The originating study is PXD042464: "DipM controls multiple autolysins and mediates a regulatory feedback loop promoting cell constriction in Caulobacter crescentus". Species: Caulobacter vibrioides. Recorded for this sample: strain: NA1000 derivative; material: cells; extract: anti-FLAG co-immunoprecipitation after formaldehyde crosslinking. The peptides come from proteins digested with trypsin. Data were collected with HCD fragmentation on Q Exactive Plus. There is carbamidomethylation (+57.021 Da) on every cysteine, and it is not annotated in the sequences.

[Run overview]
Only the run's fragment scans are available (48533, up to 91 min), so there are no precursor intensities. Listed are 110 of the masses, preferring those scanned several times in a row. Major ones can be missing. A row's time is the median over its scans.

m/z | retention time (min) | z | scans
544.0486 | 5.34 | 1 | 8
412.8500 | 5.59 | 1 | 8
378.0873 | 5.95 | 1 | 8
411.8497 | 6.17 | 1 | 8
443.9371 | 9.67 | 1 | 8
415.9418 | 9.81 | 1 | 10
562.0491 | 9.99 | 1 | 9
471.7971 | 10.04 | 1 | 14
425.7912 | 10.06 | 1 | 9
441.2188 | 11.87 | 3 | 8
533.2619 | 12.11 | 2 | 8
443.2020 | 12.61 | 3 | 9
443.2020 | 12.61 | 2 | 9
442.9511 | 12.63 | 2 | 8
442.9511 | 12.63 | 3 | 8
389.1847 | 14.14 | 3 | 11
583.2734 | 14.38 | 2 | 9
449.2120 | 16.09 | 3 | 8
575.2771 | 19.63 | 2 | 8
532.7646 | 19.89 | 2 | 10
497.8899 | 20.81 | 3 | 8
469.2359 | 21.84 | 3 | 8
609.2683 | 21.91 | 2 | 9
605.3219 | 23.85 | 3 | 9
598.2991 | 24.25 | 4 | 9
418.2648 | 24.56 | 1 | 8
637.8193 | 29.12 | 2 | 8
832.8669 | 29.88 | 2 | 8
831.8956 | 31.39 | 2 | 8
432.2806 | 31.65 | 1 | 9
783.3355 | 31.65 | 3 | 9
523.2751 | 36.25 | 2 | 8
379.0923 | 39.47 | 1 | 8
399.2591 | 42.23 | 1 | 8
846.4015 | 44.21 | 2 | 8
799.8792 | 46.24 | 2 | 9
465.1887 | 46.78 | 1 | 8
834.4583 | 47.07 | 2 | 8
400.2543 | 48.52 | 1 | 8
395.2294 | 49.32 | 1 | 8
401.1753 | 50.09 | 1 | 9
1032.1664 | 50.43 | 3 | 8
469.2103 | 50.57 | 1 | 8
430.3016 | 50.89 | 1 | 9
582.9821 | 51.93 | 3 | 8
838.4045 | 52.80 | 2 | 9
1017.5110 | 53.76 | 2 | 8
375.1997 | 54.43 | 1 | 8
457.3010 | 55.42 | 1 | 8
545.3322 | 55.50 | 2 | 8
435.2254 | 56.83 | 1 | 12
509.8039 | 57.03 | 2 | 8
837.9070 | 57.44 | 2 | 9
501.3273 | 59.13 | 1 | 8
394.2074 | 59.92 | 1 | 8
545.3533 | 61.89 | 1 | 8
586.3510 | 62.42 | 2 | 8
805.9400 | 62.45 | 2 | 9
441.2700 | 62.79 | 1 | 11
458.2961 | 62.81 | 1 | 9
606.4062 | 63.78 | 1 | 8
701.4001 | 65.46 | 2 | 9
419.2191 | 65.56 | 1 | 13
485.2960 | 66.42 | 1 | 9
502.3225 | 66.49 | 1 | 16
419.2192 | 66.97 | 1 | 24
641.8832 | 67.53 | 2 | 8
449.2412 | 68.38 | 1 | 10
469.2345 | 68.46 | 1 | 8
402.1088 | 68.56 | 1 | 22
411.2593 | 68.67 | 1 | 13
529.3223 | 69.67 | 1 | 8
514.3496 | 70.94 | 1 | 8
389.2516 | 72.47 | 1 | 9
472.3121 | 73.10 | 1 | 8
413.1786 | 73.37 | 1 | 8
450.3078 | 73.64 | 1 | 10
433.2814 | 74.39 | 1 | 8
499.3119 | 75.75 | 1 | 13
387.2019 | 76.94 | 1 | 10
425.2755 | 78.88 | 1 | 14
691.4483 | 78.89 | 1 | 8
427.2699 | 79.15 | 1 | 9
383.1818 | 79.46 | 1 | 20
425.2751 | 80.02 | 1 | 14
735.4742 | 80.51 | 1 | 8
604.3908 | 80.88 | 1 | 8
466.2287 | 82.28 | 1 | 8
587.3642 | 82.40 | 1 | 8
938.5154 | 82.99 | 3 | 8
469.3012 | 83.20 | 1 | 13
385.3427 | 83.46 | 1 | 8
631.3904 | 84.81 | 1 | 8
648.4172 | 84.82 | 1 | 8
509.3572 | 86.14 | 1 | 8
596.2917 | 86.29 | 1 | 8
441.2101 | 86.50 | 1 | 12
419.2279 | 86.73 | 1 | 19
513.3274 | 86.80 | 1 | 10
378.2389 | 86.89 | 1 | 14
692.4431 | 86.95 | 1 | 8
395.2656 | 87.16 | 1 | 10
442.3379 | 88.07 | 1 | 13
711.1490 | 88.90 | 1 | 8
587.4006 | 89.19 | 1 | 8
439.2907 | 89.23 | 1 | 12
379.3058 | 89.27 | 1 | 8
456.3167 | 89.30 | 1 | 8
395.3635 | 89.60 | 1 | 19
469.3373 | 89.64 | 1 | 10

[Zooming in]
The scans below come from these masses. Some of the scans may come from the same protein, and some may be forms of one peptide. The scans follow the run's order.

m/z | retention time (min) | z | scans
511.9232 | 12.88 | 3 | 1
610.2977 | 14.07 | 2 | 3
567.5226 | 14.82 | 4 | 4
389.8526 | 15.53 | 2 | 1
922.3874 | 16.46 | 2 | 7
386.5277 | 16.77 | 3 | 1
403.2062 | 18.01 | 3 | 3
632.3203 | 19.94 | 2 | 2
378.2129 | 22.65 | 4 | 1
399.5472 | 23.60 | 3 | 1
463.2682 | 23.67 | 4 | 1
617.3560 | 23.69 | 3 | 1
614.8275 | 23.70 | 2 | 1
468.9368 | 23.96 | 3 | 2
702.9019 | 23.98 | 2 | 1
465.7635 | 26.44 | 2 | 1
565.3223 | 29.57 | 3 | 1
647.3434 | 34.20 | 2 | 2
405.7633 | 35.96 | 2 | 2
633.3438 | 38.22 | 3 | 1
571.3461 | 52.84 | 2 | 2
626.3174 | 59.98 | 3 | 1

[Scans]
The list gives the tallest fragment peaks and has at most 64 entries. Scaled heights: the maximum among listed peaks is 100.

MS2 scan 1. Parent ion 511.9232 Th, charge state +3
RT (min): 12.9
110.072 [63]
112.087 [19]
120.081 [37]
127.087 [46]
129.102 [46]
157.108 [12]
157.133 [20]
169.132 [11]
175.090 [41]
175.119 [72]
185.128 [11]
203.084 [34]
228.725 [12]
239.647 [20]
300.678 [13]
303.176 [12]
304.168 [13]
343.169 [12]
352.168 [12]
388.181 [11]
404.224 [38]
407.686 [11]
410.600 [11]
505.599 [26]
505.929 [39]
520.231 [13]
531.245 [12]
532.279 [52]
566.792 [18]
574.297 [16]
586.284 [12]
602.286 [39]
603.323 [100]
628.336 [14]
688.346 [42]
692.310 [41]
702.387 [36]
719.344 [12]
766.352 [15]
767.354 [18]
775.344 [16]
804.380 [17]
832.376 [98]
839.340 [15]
Proposed sequence: SARDTATEVAQQTR
Confidence: very high
From: DUF883 domain-containing protein (CCNA_03579, A0A0H3CDR1)
Peaks accounted for: 112.09 R-NH3 immonium; 157.11 y(1)-H2O; 175.12 y(1); 343.17 b(7)-H2O 2+; 352.17 b(7) 2+; 404.22 y(3); 407.69 b(8)-H2O 2+; 505.93 precursor-H2O 3+; 531.25 b(5); 532.28 y(4); 586.28 y(5)-NH3; 602.29 b(6); 603.32 y(5); 688.35 y(12) 2+; 702.39 y(6); 804.38 a(8); 832.38 b(8)

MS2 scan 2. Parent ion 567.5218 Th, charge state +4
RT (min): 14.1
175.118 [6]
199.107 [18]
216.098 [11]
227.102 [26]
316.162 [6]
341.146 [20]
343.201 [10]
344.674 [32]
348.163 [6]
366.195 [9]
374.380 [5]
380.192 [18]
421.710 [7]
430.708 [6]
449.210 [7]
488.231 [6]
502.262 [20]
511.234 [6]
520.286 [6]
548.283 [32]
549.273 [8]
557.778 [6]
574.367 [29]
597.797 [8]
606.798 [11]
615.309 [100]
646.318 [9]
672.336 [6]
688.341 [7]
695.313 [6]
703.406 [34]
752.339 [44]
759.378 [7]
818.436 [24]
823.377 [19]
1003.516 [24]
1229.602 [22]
Proposed sequence: YREVM(+15.99)GATNPENADEGTIRK
Confidence: very high
From: Nucleoside diphosphate kinase (ndk, B8GW43)
Peaks accounted for: 199.11 internal-PE-CO; 216.10 internal-TN; 227.10 internal-PE; 341.15 internal-NPE; 343.20 y(6)-H2O 2+; 348.16 b(5) 2+; 449.21 b(3); 502.26 y(9) 2+; 520.29 a(4); 548.28 b(4); 557.78 y(10)-H2O 2+; 574.37 y(5); 606.80 y(11)-NH3 2+; 615.31 y(11) 2+; 672.34 y(12) 2+; 688.34 b(6)-CH4SO; 695.31 b(5); 703.41 y(6); 752.34 b(6); 759.38 b(7)-CH4SO; 818.44 y(7); 823.38 b(7); 1003.52 y(9); 1229.60 y(11)

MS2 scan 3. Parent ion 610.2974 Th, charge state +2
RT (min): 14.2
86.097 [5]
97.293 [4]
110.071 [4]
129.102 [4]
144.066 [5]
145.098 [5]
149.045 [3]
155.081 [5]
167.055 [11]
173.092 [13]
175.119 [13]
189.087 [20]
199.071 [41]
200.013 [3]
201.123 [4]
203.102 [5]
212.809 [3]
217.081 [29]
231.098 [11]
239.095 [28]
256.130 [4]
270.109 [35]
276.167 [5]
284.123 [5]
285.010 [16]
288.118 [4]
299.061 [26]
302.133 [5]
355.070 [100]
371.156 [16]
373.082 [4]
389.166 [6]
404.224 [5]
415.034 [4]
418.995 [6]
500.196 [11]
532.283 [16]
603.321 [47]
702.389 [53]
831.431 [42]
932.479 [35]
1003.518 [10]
Compared with scan 1, this peptide measures about 314.17 Da lighter. Shared peaks include that scan's y(1), y(3), y(4), y(5) and y(6). Moved by the same mass: scan 1's b(5) to 217.08 (b(2) here), b(6) to 288.12 (b(3) here).
Proposed sequence: DTATEVAQQTR
Confidence: very high
From: DUF883 domain-containing protein (CCNA_03579, A0A0H3CDR1)
Peaks accounted for: 145.10 internal-TA-CO; 155.08 internal-TA-H2O; 173.09 internal-TA; 175.12 y(1); 189.09 a(2); 199.07 b(2)-H2O; 203.10 internal-TE-CO; 217.08 b(2); 231.10 internal-TE; 270.11 b(3)-H2O; 276.17 y(2); 284.12 internal-ATE-H2O; 288.12 b(3); 302.13 internal-ATE; 371.16 b(4)-H2O; 389.17 b(4); 404.22 y(3); 500.20 b(5)-H2O; 532.28 y(4); 603.32 y(5); 702.39 y(6); 831.43 y(7); 932.48 y(8); 1003.52 y(9)

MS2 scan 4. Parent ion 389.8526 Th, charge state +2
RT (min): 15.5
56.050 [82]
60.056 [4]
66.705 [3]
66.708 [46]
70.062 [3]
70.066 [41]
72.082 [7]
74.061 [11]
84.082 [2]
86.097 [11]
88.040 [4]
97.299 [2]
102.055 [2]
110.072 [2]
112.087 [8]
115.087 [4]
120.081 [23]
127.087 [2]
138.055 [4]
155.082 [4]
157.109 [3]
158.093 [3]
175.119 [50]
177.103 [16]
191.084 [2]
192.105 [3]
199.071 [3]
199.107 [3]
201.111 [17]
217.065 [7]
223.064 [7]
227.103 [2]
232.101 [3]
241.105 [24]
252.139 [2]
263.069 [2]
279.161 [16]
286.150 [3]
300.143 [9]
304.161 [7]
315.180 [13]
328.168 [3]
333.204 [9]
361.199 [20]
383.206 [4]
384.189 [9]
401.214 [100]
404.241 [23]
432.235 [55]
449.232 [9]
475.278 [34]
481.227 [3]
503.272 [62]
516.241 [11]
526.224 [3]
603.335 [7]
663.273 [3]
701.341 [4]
Proposed sequence: unknown
Several fragments fit a peptide of similar m/z: RGFAAM(+15.99)DPER (3+, m/z 389.18): 175.12 y(1); 304.16 y(2); 361.20 b(3); 401.21 y(3); 432.24 b(4); 503.27 b(5); 516.24 y(4); 663.27 y(5)

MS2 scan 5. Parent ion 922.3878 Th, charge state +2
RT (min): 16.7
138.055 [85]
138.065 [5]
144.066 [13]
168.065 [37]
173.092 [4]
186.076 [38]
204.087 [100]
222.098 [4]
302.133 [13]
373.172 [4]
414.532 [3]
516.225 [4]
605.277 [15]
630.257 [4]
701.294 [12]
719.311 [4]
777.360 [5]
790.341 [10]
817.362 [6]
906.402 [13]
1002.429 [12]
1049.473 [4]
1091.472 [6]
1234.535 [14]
Proposed sequence: no confident match

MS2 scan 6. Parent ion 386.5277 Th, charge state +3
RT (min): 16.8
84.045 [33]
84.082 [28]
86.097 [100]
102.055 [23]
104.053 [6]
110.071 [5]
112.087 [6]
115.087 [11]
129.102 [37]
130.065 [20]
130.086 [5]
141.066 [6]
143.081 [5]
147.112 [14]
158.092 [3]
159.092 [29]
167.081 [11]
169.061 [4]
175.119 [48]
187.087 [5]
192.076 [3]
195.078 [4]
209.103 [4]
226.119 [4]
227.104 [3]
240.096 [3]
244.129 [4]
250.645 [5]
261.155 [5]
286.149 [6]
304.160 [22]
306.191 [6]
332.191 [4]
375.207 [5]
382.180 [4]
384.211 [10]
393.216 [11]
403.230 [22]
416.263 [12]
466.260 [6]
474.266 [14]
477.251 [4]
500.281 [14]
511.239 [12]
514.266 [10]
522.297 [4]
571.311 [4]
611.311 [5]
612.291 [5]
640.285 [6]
Proposed sequence: EGWREPVER
Confidence: very high
From: Glycosyltransferase involved in cell wall biogenesis (CCNA_01392, A0A0H3C6E9)
Peaks accounted for: 84.05 E-H2O immonium; 102.06 a(1); 112.09 R-NH3 immonium; 158.09 y(1)-NH3; 159.09 W immonium; 169.06 b(2)-H2O; 175.12 y(1); 250.65 y(4) 2+; 286.15 y(2)-H2O; 304.16 y(2); 384.21 y(6)-H2O 2+; 393.22 y(6) 2+; 403.23 y(3); 477.25 y(7)-H2O 2+; 500.28 y(4); 511.24 b(4)-H2O; 611.31 y(5)-H2O; 640.29 b(5)-H2O

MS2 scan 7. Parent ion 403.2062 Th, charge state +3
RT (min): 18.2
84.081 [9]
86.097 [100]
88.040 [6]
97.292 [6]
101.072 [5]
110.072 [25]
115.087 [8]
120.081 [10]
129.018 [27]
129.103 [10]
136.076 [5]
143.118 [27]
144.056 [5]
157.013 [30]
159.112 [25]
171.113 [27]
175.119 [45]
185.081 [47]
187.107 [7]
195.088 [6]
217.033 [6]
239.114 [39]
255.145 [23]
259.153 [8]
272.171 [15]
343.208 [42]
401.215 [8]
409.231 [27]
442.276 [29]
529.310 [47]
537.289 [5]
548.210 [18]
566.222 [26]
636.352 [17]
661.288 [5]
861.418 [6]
Proposed sequence: HTPDDLSVAPR
Confidence: very high
From: Metal-dependent hydrolase (CCNA_01406, A0A0H3C6G1)
Peaks accounted for: 86.10 L/I immonium; 88.04 D immonium; 110.07 H immonium; 143.12 internal-VA-CO; 159.11 internal-SV-CO; 171.11 internal-VA; 175.12 y(1); 187.11 internal-SV; 239.11 b(2); 255.15 y(2)-NH3; 272.17 y(2); 343.21 y(3); 442.28 y(4); 529.31 y(5); 548.21 b(5)-H2O; 566.22 b(5); 661.29 b(6)-H2O

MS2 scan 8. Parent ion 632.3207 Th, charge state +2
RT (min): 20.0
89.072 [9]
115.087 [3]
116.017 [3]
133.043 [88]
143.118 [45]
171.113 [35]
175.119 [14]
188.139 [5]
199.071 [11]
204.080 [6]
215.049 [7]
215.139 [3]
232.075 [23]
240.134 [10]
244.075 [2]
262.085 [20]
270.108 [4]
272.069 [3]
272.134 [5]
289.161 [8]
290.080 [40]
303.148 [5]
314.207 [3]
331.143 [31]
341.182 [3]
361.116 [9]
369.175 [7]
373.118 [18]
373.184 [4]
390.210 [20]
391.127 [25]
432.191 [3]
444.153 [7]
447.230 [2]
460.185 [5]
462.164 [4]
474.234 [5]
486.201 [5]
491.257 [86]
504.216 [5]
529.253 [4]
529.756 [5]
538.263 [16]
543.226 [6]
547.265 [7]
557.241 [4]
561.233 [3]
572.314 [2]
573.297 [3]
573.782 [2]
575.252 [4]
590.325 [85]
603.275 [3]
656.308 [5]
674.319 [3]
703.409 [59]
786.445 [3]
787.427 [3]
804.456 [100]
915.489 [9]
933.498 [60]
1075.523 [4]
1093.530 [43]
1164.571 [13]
Proposed sequence: VACETLVTTNR
Confidence: very high
From: Methionine adenosyltransferase (metK, A0A0H3C5U2)
Peaks accounted for: 133.04 C(cam) immonium; 143.12 a(2); 171.11 b(2); 175.12 y(1); 204.08 internal-AC-CO; 215.14 internal-TL; 232.08 internal-AC; 262.09 internal-CE-CO; 272.07 internal-CE-H2O; 272.13 y(2)-NH3; 289.16 y(2); 290.08 internal-CE; 303.15 a(3); 314.21 internal-TLV; 331.14 b(3); 361.12 internal-ACE; 373.12 internal-CET-H2O; 373.18 y(3)-NH3; 390.21 y(3); 391.13 internal-CET; 432.19 a(4); 460.19 b(4); 462.16 internal-ACET; 474.23 y(4)-NH3; 491.26 y(4); 538.26 y(9)-H2O 2+; 543.23 b(5)-H2O; 547.27 y(9) 2+; 561.23 b(5); 572.31 y(5)-H2O; 573.30 y(5)-NH3; 573.78 y(10)-H2O 2+; 590.33 y(5); 656.31 b(6)-H2O; 674.32 b(6); 703.41 y(6); 786.45 y(7)-H2O; 787.43 y(7)-NH3; 804.46 y(7); 915.49 y(8)-H2O; 933.50 y(8); 1075.52 y(9)-H2O; 1093.53 y(9); 1164.57 y(10)

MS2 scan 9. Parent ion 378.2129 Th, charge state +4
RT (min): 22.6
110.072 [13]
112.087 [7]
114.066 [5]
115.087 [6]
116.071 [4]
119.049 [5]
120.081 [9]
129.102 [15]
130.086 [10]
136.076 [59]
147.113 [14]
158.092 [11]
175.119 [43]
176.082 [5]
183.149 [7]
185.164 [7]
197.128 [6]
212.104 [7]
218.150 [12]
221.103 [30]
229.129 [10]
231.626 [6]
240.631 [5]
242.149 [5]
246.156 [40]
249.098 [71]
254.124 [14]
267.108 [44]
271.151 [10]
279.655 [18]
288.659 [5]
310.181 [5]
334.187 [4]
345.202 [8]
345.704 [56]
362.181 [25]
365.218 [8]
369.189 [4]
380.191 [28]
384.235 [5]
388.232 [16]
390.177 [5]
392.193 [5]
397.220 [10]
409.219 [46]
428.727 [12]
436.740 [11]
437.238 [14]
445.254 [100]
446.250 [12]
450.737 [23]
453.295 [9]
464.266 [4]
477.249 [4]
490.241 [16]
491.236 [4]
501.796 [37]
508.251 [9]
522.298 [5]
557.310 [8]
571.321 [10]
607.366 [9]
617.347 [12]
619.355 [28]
Proposed sequence: EHLQLNRPIYAR
Confidence: very high
From: Methionine adenosyltransferase (metK, A0A0H3C5U2)
Peaks accounted for: 110.07 H immonium; 112.09 R-NH3 immonium; 136.08 Y immonium; 158.09 y(1)-NH3; 175.12 y(1); 229.13 y(2)-NH3; 242.15 internal-LQ; 246.16 y(2); 249.10 b(2)-H2O; 267.11 b(2); 271.15 internal-NR; 310.18 y(5) 2+; 362.18 b(3)-H2O; 380.19 b(3); 384.24 internal-LNR; 388.23 y(6) 2+; 392.19 y(3)-NH3; 409.22 y(3); 436.74 y(7)-NH3 2+; 437.24 b(7)-H2O 2+; 445.25 y(7) 2+; 490.24 b(4)-H2O; 501.80 y(8) 2+; 508.25 b(4); 522.30 y(4); 557.31 y(9)-NH3 2+; 619.36 y(5)

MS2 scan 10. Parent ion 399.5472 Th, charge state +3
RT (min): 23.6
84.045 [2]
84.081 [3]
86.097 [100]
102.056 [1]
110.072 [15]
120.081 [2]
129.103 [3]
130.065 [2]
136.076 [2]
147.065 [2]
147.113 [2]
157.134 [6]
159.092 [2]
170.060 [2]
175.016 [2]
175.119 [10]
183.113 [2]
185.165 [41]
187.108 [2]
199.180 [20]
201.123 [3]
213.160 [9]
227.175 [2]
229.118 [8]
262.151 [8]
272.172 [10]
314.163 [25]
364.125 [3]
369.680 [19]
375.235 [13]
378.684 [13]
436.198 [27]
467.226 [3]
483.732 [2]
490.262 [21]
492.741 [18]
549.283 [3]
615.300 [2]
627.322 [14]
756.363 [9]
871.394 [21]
Proposed sequence: VLIDEHDISR
Confidence: very high
From: Putative pre-16S rRNA nuclease (CCNA_02521, B8GZJ7)
Peaks accounted for: 84.05 E-H2O immonium; 86.10 L/I immonium; 102.06 E immonium; 110.07 H immonium; 175.12 y(1); 183.11 internal-IS-H2O; 185.17 a(2); 199.18 internal-LI-CO; 201.12 internal-IS; 213.16 b(2); 227.18 internal-LI; 229.12 internal-ID; 262.15 y(2); 314.16 y(5) 2+; 369.68 y(6)-H2O 2+; 375.24 y(3); 378.68 y(6) 2+; 436.20 y(7) 2+; 483.73 y(8)-H2O 2+; 490.26 y(4); 492.74 y(8) 2+; 549.28 y(9) 2+; 627.32 y(5); 756.36 y(6); 871.39 y(7)

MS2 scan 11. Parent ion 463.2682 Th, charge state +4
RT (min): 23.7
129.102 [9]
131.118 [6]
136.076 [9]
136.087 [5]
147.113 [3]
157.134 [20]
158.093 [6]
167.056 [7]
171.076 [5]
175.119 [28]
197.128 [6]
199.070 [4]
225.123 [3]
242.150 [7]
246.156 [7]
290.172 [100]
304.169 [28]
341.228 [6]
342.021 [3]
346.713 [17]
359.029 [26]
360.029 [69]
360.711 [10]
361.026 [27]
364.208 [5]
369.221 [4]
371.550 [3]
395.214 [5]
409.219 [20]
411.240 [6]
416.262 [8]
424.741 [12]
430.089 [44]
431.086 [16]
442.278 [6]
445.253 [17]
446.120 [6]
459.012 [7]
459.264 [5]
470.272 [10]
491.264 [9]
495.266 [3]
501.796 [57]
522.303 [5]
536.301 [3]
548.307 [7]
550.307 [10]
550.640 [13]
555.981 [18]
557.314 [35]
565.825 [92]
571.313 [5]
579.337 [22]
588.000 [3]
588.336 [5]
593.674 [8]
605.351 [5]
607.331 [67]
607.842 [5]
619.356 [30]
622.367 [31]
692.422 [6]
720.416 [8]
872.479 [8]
Against scan 9, this peptide measures about 340.22 Da heavier. Recurring here: that scan's y(1), y(2), y(3), y(4), y(5), y(7) 2+ and y(8) 2+. Moved by the same mass: that scan's b(2) to 607.33 (b(5) here), b(3) to 720.42 (b(6) here).
Proposed sequence: AIREHLQLNRPIYAR
Confidence: very high
From: Methionine adenosyltransferase (metK, A0A0H3C5U2)
Peaks accounted for: 136.08 Y immonium; 157.13 a(2); 158.09 y(1)-NH3; 175.12 y(1); 242.15 internal-LQ; 246.16 y(2); 304.17 b(5) 2+; 341.23 b(3); 360.71 b(6) 2+; 409.22 y(3); 411.24 b(10) 3+; 424.74 b(7) 2+; 442.28 a(4); 445.25 y(7) 2+; 459.01 precursor-NH3 4+; 459.26 precursor-NH3 4+ iso1; 470.27 b(4); 501.80 y(8) 2+; 522.30 y(4); 555.98 y(13) 3+; 557.31 y(9)-NH3 2+; 565.83 y(9) 2+; 579.34 a(5); 593.67 y(14) 3+; 607.33 b(5); 607.84 b(10)-NH3 2+; 619.36 y(5); 622.37 y(10) 2+; 692.42 a(6); 720.42 b(6); 872.48 y(7)-NH3

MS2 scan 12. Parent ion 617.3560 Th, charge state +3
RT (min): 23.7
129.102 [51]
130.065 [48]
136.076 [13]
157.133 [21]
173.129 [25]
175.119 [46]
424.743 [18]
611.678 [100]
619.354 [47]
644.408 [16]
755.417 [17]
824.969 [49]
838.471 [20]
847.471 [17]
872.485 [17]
The same neutral mass as scan 11, at another charge and at about the same time. Recurring here: that scan's b(7) 2+, y(1) and y(5).
Proposed sequence: AIREHLQLNRPIYAR
Confidence: high
From: Methionine adenosyltransferase (metK, A0A0H3C5U2)
Peaks accounted for: 136.08 Y immonium; 157.13 a(2); 175.12 y(1); 424.74 b(7) 2+; 611.68 precursor-NH3 3+; 619.35 y(5); 755.42 y(12) 2+; 838.47 b(14) 2+

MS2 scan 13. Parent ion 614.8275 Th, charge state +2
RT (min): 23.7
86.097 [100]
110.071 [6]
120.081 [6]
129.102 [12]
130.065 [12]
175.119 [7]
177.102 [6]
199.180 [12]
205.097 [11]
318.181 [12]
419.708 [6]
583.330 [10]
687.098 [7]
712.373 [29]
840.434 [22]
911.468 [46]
Proposed sequence: GFIAQEAIHSR
Confidence: very high
From: Metal-dependent hydrolase (CCNA_01406, A0A0H3C6G1)
Peaks accounted for: 86.10 L/I immonium; 110.07 H immonium; 120.08 F immonium; 175.12 y(1); 177.10 a(2); 205.10 b(2); 318.18 b(3); 583.33 y(5); 712.37 y(6); 840.43 y(7); 911.47 y(8)

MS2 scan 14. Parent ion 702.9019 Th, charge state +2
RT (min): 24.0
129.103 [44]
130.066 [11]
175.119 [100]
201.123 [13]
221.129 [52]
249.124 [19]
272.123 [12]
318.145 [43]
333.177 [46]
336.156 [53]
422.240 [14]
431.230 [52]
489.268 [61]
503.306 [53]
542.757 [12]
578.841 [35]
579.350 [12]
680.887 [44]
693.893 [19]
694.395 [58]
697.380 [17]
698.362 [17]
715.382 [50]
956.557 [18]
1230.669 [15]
Proposed sequence: TFSIIKPDATRR
Confidence: very high
From: Nucleoside diphosphate kinase (ndk, B8GW43)
Peaks accounted for: 175.12 y(1); 201.12 internal-SI; 221.13 a(2); 249.12 b(2); 318.15 b(3)-H2O; 336.16 b(3); 422.24 y(7) 2+; 431.23 b(4)-H2O; 503.31 y(4); 578.84 y(10) 2+; 693.89 precursor-H2O 2+; 694.40 precursor-NH3 2+; 697.38 y(6)-H2O; 698.36 y(6)-NH3; 715.38 y(6); 956.56 y(8); 1230.67 b(11)

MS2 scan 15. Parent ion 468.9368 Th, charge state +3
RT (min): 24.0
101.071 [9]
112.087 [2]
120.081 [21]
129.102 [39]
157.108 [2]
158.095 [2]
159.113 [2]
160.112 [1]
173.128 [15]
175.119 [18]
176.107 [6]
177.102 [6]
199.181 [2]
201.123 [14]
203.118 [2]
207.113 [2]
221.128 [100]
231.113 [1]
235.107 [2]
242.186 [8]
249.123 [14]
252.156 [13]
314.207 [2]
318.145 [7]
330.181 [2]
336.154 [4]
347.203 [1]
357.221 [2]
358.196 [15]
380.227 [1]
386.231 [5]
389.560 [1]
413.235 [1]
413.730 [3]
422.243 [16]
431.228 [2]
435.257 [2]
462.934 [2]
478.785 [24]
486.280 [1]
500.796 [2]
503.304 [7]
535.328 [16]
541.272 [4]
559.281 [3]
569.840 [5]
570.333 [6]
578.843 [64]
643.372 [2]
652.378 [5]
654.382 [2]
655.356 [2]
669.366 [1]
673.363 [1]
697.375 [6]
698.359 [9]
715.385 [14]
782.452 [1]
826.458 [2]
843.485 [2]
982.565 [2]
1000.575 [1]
The same neutral mass as scan 14, in a different charge state and at about the same time. Shared peaks include that scan's b(2), b(3), y(1), y(4), y(6), y(7) 2+ and y(10) 2+.
Proposed sequence: TFSIIKPDATRR
Confidence: very high
From: Nucleoside diphosphate kinase (ndk, B8GW43)
Peaks accounted for: 112.09 R-NH3 immonium; 120.08 F immonium; 157.11 y(1)-H2O; 173.13 internal-SI-CO; 175.12 y(1); 201.12 internal-SI; 207.11 internal-FS-CO; 221.13 a(2); 231.11 b(2)-H2O; 235.11 internal-FS; 242.19 internal-IK; 249.12 b(2); 252.16 y(4) 2+; 314.21 internal-SII; 318.15 b(3)-H2O; 336.15 b(3); 357.22 y(9) 3+; 358.20 y(6) 2+; 386.23 y(10) 3+; 413.24 y(7)-H2O 2+; 413.73 y(7)-NH3 2+; 422.24 y(7) 2+; 431.23 b(4)-H2O; 435.26 y(11) 3+; 462.93 precursor-H2O 3+; 478.79 y(8) 2+; 486.28 y(4)-NH3; 503.30 y(4); 535.33 y(9) 2+; 541.27 internal-PDATR; 569.84 y(10)-H2O 2+; 570.33 y(10)-NH3 2+; 578.84 y(10) 2+; 643.37 y(11)-H2O 2+; 652.38 y(11) 2+; 697.38 y(6)-H2O; 698.36 y(6)-NH3; 715.39 y(6); 826.46 y(7)-NH3; 843.49 y(7)

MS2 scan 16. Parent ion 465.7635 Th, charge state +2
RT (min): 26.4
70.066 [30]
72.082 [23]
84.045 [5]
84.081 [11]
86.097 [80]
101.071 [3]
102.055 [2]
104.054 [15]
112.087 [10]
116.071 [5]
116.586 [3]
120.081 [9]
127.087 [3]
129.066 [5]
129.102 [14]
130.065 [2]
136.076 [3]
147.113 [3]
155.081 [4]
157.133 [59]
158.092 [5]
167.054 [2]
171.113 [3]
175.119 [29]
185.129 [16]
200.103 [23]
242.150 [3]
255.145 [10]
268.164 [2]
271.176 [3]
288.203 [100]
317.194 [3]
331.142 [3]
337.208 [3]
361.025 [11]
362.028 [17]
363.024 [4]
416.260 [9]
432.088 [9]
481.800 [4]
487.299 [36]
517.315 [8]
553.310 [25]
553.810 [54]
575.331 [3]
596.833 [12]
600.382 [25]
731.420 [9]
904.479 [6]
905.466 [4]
Proposed sequence: AGAMLAVAAR
Confidence: very high
From: MoxR-like ATPase (CCNA_00601, A0A0H3C7C5)
Peaks accounted for: 72.08 V immonium; 86.10 L/I immonium; 101.07 a(2); 104.05 M immonium; 112.09 R-NH3 immonium; 129.07 b(2); 158.09 y(1)-NH3; 175.12 y(1); 200.10 b(3); 242.15 internal-AVA; 317.19 y(3); 331.14 b(4); 416.26 y(4); 487.30 y(5); 600.38 y(6); 731.42 y(7)

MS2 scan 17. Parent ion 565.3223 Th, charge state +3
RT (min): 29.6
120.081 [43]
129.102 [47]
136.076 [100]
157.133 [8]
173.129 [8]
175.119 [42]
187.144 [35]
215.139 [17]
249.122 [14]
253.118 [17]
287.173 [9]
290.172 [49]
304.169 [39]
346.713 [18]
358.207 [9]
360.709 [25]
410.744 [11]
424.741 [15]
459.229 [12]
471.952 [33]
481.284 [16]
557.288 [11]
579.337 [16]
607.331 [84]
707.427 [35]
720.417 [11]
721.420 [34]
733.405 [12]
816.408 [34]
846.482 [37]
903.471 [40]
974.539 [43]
Relative to scan 11, this peptide measures about 156.10 Da lighter. Recurring here: scan 11's b(5), b(5) 2+, b(6), b(6) 2+ and b(7) 2+. Moved by the same mass: scan 11's y(3) to 253.12 (y(2) here).
Proposed sequence: AIREHLQLNRPIYA
Confidence: high
From: Methionine adenosyltransferase (metK, A0A0H3C5U2)
Peaks accounted for: 136.08 Y immonium; 157.13 a(2); 253.12 y(2); 304.17 b(5) 2+; 360.71 b(6) 2+; 424.74 b(7) 2+; 481.28 b(8) 2+; 579.34 a(5); 607.33 b(5); 720.42 b(6); 721.42 b(12) 2+; 733.41 y(6); 846.48 y(7); 974.54 y(8)

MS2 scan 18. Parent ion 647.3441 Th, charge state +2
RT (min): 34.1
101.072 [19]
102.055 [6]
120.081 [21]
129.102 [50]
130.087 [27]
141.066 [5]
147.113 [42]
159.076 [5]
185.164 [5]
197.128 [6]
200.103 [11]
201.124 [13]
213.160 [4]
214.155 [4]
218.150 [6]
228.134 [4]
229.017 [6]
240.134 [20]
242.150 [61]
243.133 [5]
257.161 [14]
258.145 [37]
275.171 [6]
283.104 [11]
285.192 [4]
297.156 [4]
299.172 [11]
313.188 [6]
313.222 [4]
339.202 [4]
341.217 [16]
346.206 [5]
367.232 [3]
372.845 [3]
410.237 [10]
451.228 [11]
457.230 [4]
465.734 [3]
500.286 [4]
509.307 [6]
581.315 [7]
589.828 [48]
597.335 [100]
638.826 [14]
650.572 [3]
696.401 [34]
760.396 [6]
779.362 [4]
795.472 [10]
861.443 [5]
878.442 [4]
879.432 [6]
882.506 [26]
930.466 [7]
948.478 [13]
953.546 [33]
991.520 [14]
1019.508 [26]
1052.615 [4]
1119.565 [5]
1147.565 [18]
Proposed sequence: DIRFDLTSAQK
Confidence: very high
From: Metal-dependent hydrolase (CCNA_01406, A0A0H3C6G1)
Peaks accounted for: 101.07 Q immonium; 120.08 F immonium; 129.10 y(1)-H2O; 130.09 y(1)-NH3; 147.11 y(1); 201.12 a(2); 257.16 y(2)-H2O; 258.15 y(2)-NH3; 275.17 y(2); 346.21 y(3); 465.73 b(8)-H2O 2+; 581.32 y(10)-NH3 2+; 589.83 y(10) 2+; 638.83 precursor-NH3 2+; 760.40 b(6); 861.44 b(7); 930.47 b(8)-H2O; 948.48 b(8); 991.52 a(9); 1019.51 b(9); 1147.57 b(10)

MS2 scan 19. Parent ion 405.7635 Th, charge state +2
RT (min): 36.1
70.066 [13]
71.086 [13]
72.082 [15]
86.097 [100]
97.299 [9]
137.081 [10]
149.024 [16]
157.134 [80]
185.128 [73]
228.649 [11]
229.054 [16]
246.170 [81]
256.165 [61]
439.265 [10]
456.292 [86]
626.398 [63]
Proposed sequence: ALAVPALR
Confidence: high
From: MoxR-like ATPase (CCNA_00601, A0A0H3C7C5)
Peaks accounted for: 70.07 P immonium; 72.08 V immonium; 86.10 L/I immonium; 157.13 a(2); 185.13 b(2); 228.65 y(4) 2+; 256.17 b(3); 439.27 y(4)-NH3; 456.29 y(4); 626.40 y(6)

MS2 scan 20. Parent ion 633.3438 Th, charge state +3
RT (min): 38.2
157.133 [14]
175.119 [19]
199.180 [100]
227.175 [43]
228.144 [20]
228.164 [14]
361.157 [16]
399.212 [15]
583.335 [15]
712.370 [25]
Against scan 13, the neutral mass is about 669.37 Da heavier. Recurring here: scan 13's y(1), y(5) and y(6).
Proposed sequence: LLEDAKGFIAQEAIHSR
Confidence: high
From: Metal-dependent hydrolase (CCNA_01406, A0A0H3C6G1)
Peaks accounted for: 175.12 y(1); 199.18 a(2); 227.18 b(2); 399.21 y(3); 583.34 y(5); 712.37 y(6)

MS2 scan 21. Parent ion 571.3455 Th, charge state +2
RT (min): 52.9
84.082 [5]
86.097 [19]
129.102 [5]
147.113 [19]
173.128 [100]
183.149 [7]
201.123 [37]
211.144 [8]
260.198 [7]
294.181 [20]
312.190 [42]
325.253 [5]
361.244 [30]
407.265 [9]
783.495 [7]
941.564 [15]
Proposed sequence: TVASPLALIEK
Confidence: high
From: Putative pre-16S rRNA nuclease (CCNA_02521, B8GZJ7)
Peaks accounted for: 84.08 K-NH3 immonium; 86.10 L/I immonium; 129.10 y(1)-H2O; 147.11 y(1); 173.13 a(2); 183.15 internal-PL-CO; 201.12 b(2); 211.14 internal-PL; 783.50 y(7); 941.56 y(9)

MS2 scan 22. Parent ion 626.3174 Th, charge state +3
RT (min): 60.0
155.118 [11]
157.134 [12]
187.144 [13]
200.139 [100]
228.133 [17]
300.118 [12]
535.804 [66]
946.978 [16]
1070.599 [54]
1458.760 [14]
Proposed sequence: NLFDTTDPEIEKLWR
Confidence: low
From: Metal-dependent hydrolase (CCNA_01406, A0A0H3C6G1), if the peptide is right
Peaks accounted for: 200.14 a(2); 228.13 b(2); 535.80 y(8) 2+; 1070.60 y(8)

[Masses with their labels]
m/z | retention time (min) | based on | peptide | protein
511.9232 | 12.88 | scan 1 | SARDTATEVAQQTR | DUF883 domain-containing protein (A0A0H3CDR1)
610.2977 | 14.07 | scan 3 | DTATEVAQQTR | DUF883 domain-containing protein (A0A0H3CDR1)
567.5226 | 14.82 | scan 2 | YREVM(+15.99)GATNPENADEGTIRK | ndk
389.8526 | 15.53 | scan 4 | unknown | -
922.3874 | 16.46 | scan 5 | unknown | -
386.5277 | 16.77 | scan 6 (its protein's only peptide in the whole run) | EGWREPVER | Glycosyltransferase involved in cell wall biogenesis (A0A0H3C6E9) (rests on one peptide)
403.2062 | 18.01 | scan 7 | HTPDDLSVAPR | Metal-dependent hydrolase (A0A0H3C6G1)
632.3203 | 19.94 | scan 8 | VACETLVTTNR | metK
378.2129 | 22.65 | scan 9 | EHLQLNRPIYAR | metK
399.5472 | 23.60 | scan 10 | VLIDEHDISR | CCNA_02521
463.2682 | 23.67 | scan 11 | AIREHLQLNRPIYAR | metK
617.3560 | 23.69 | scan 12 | AIREHLQLNRPIYAR | metK
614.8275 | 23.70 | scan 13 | GFIAQEAIHSR | Metal-dependent hydrolase (A0A0H3C6G1)
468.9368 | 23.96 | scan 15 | TFSIIKPDATRR | ndk
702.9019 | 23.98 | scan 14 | TFSIIKPDATRR | ndk
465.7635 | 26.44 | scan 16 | AGAMLAVAAR | MoxR-like ATPase (A0A0H3C7C5)
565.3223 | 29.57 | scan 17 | AIREHLQLNRPIYA | metK
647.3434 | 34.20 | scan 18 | DIRFDLTSAQK | Metal-dependent hydrolase (A0A0H3C6G1)
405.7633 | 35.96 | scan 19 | ALAVPALR | MoxR-like ATPase (A0A0H3C7C5)
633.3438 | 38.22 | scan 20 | LLEDAKGFIAQEAIHSR | Metal-dependent hydrolase (A0A0H3C6G1)
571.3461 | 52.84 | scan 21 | TVASPLALIEK | CCNA_02521
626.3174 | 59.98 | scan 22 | NLFDTTDPEIEKLWR (uncertain) | Metal-dependent hydrolase (A0A0H3C6G1), if the peptide is right

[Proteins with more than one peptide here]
- Scans 1 and 3: 2 peptides of DUF883 domain-containing protein (CCNA_03579, A0A0H3CDR1). These scans cover residues 36-49 of its 102 residues.
- Scans 2, 14 and 15: 2 peptides of Nucleoside diphosphate kinase (ndk, B8GW43). These scans cover residues 5-16 and 85-104 of its 139 residues.
- Scans 7, 13, 18 and 20: 4 peptides of Metal-dependent hydrolase (CCNA_01406, A0A0H3C6G1). These scans cover residues 9-30 and 73-89 of its 285 residues. Scan 22 may belong here too.
- Scans 8, 9, 11, 12 and 17: 4 peptides of Methionine adenosyltransferase (metK, A0A0H3C5U2). These scans cover residues 42-52 and 361-375 of its 407 residues.
- Scans 10 and 21: 2 peptides of Putative pre-16S rRNA nuclease (CCNA_02521, B8GZJ7). These scans cover residues 39-49 and 121-130 of its 156 residues.
- Scans 16 and 19: 2 peptides of MoxR-like ATPase (CCNA_00601, A0A0H3C7C5). These scans cover residues 258-267 and 285-292 of its 323 residues.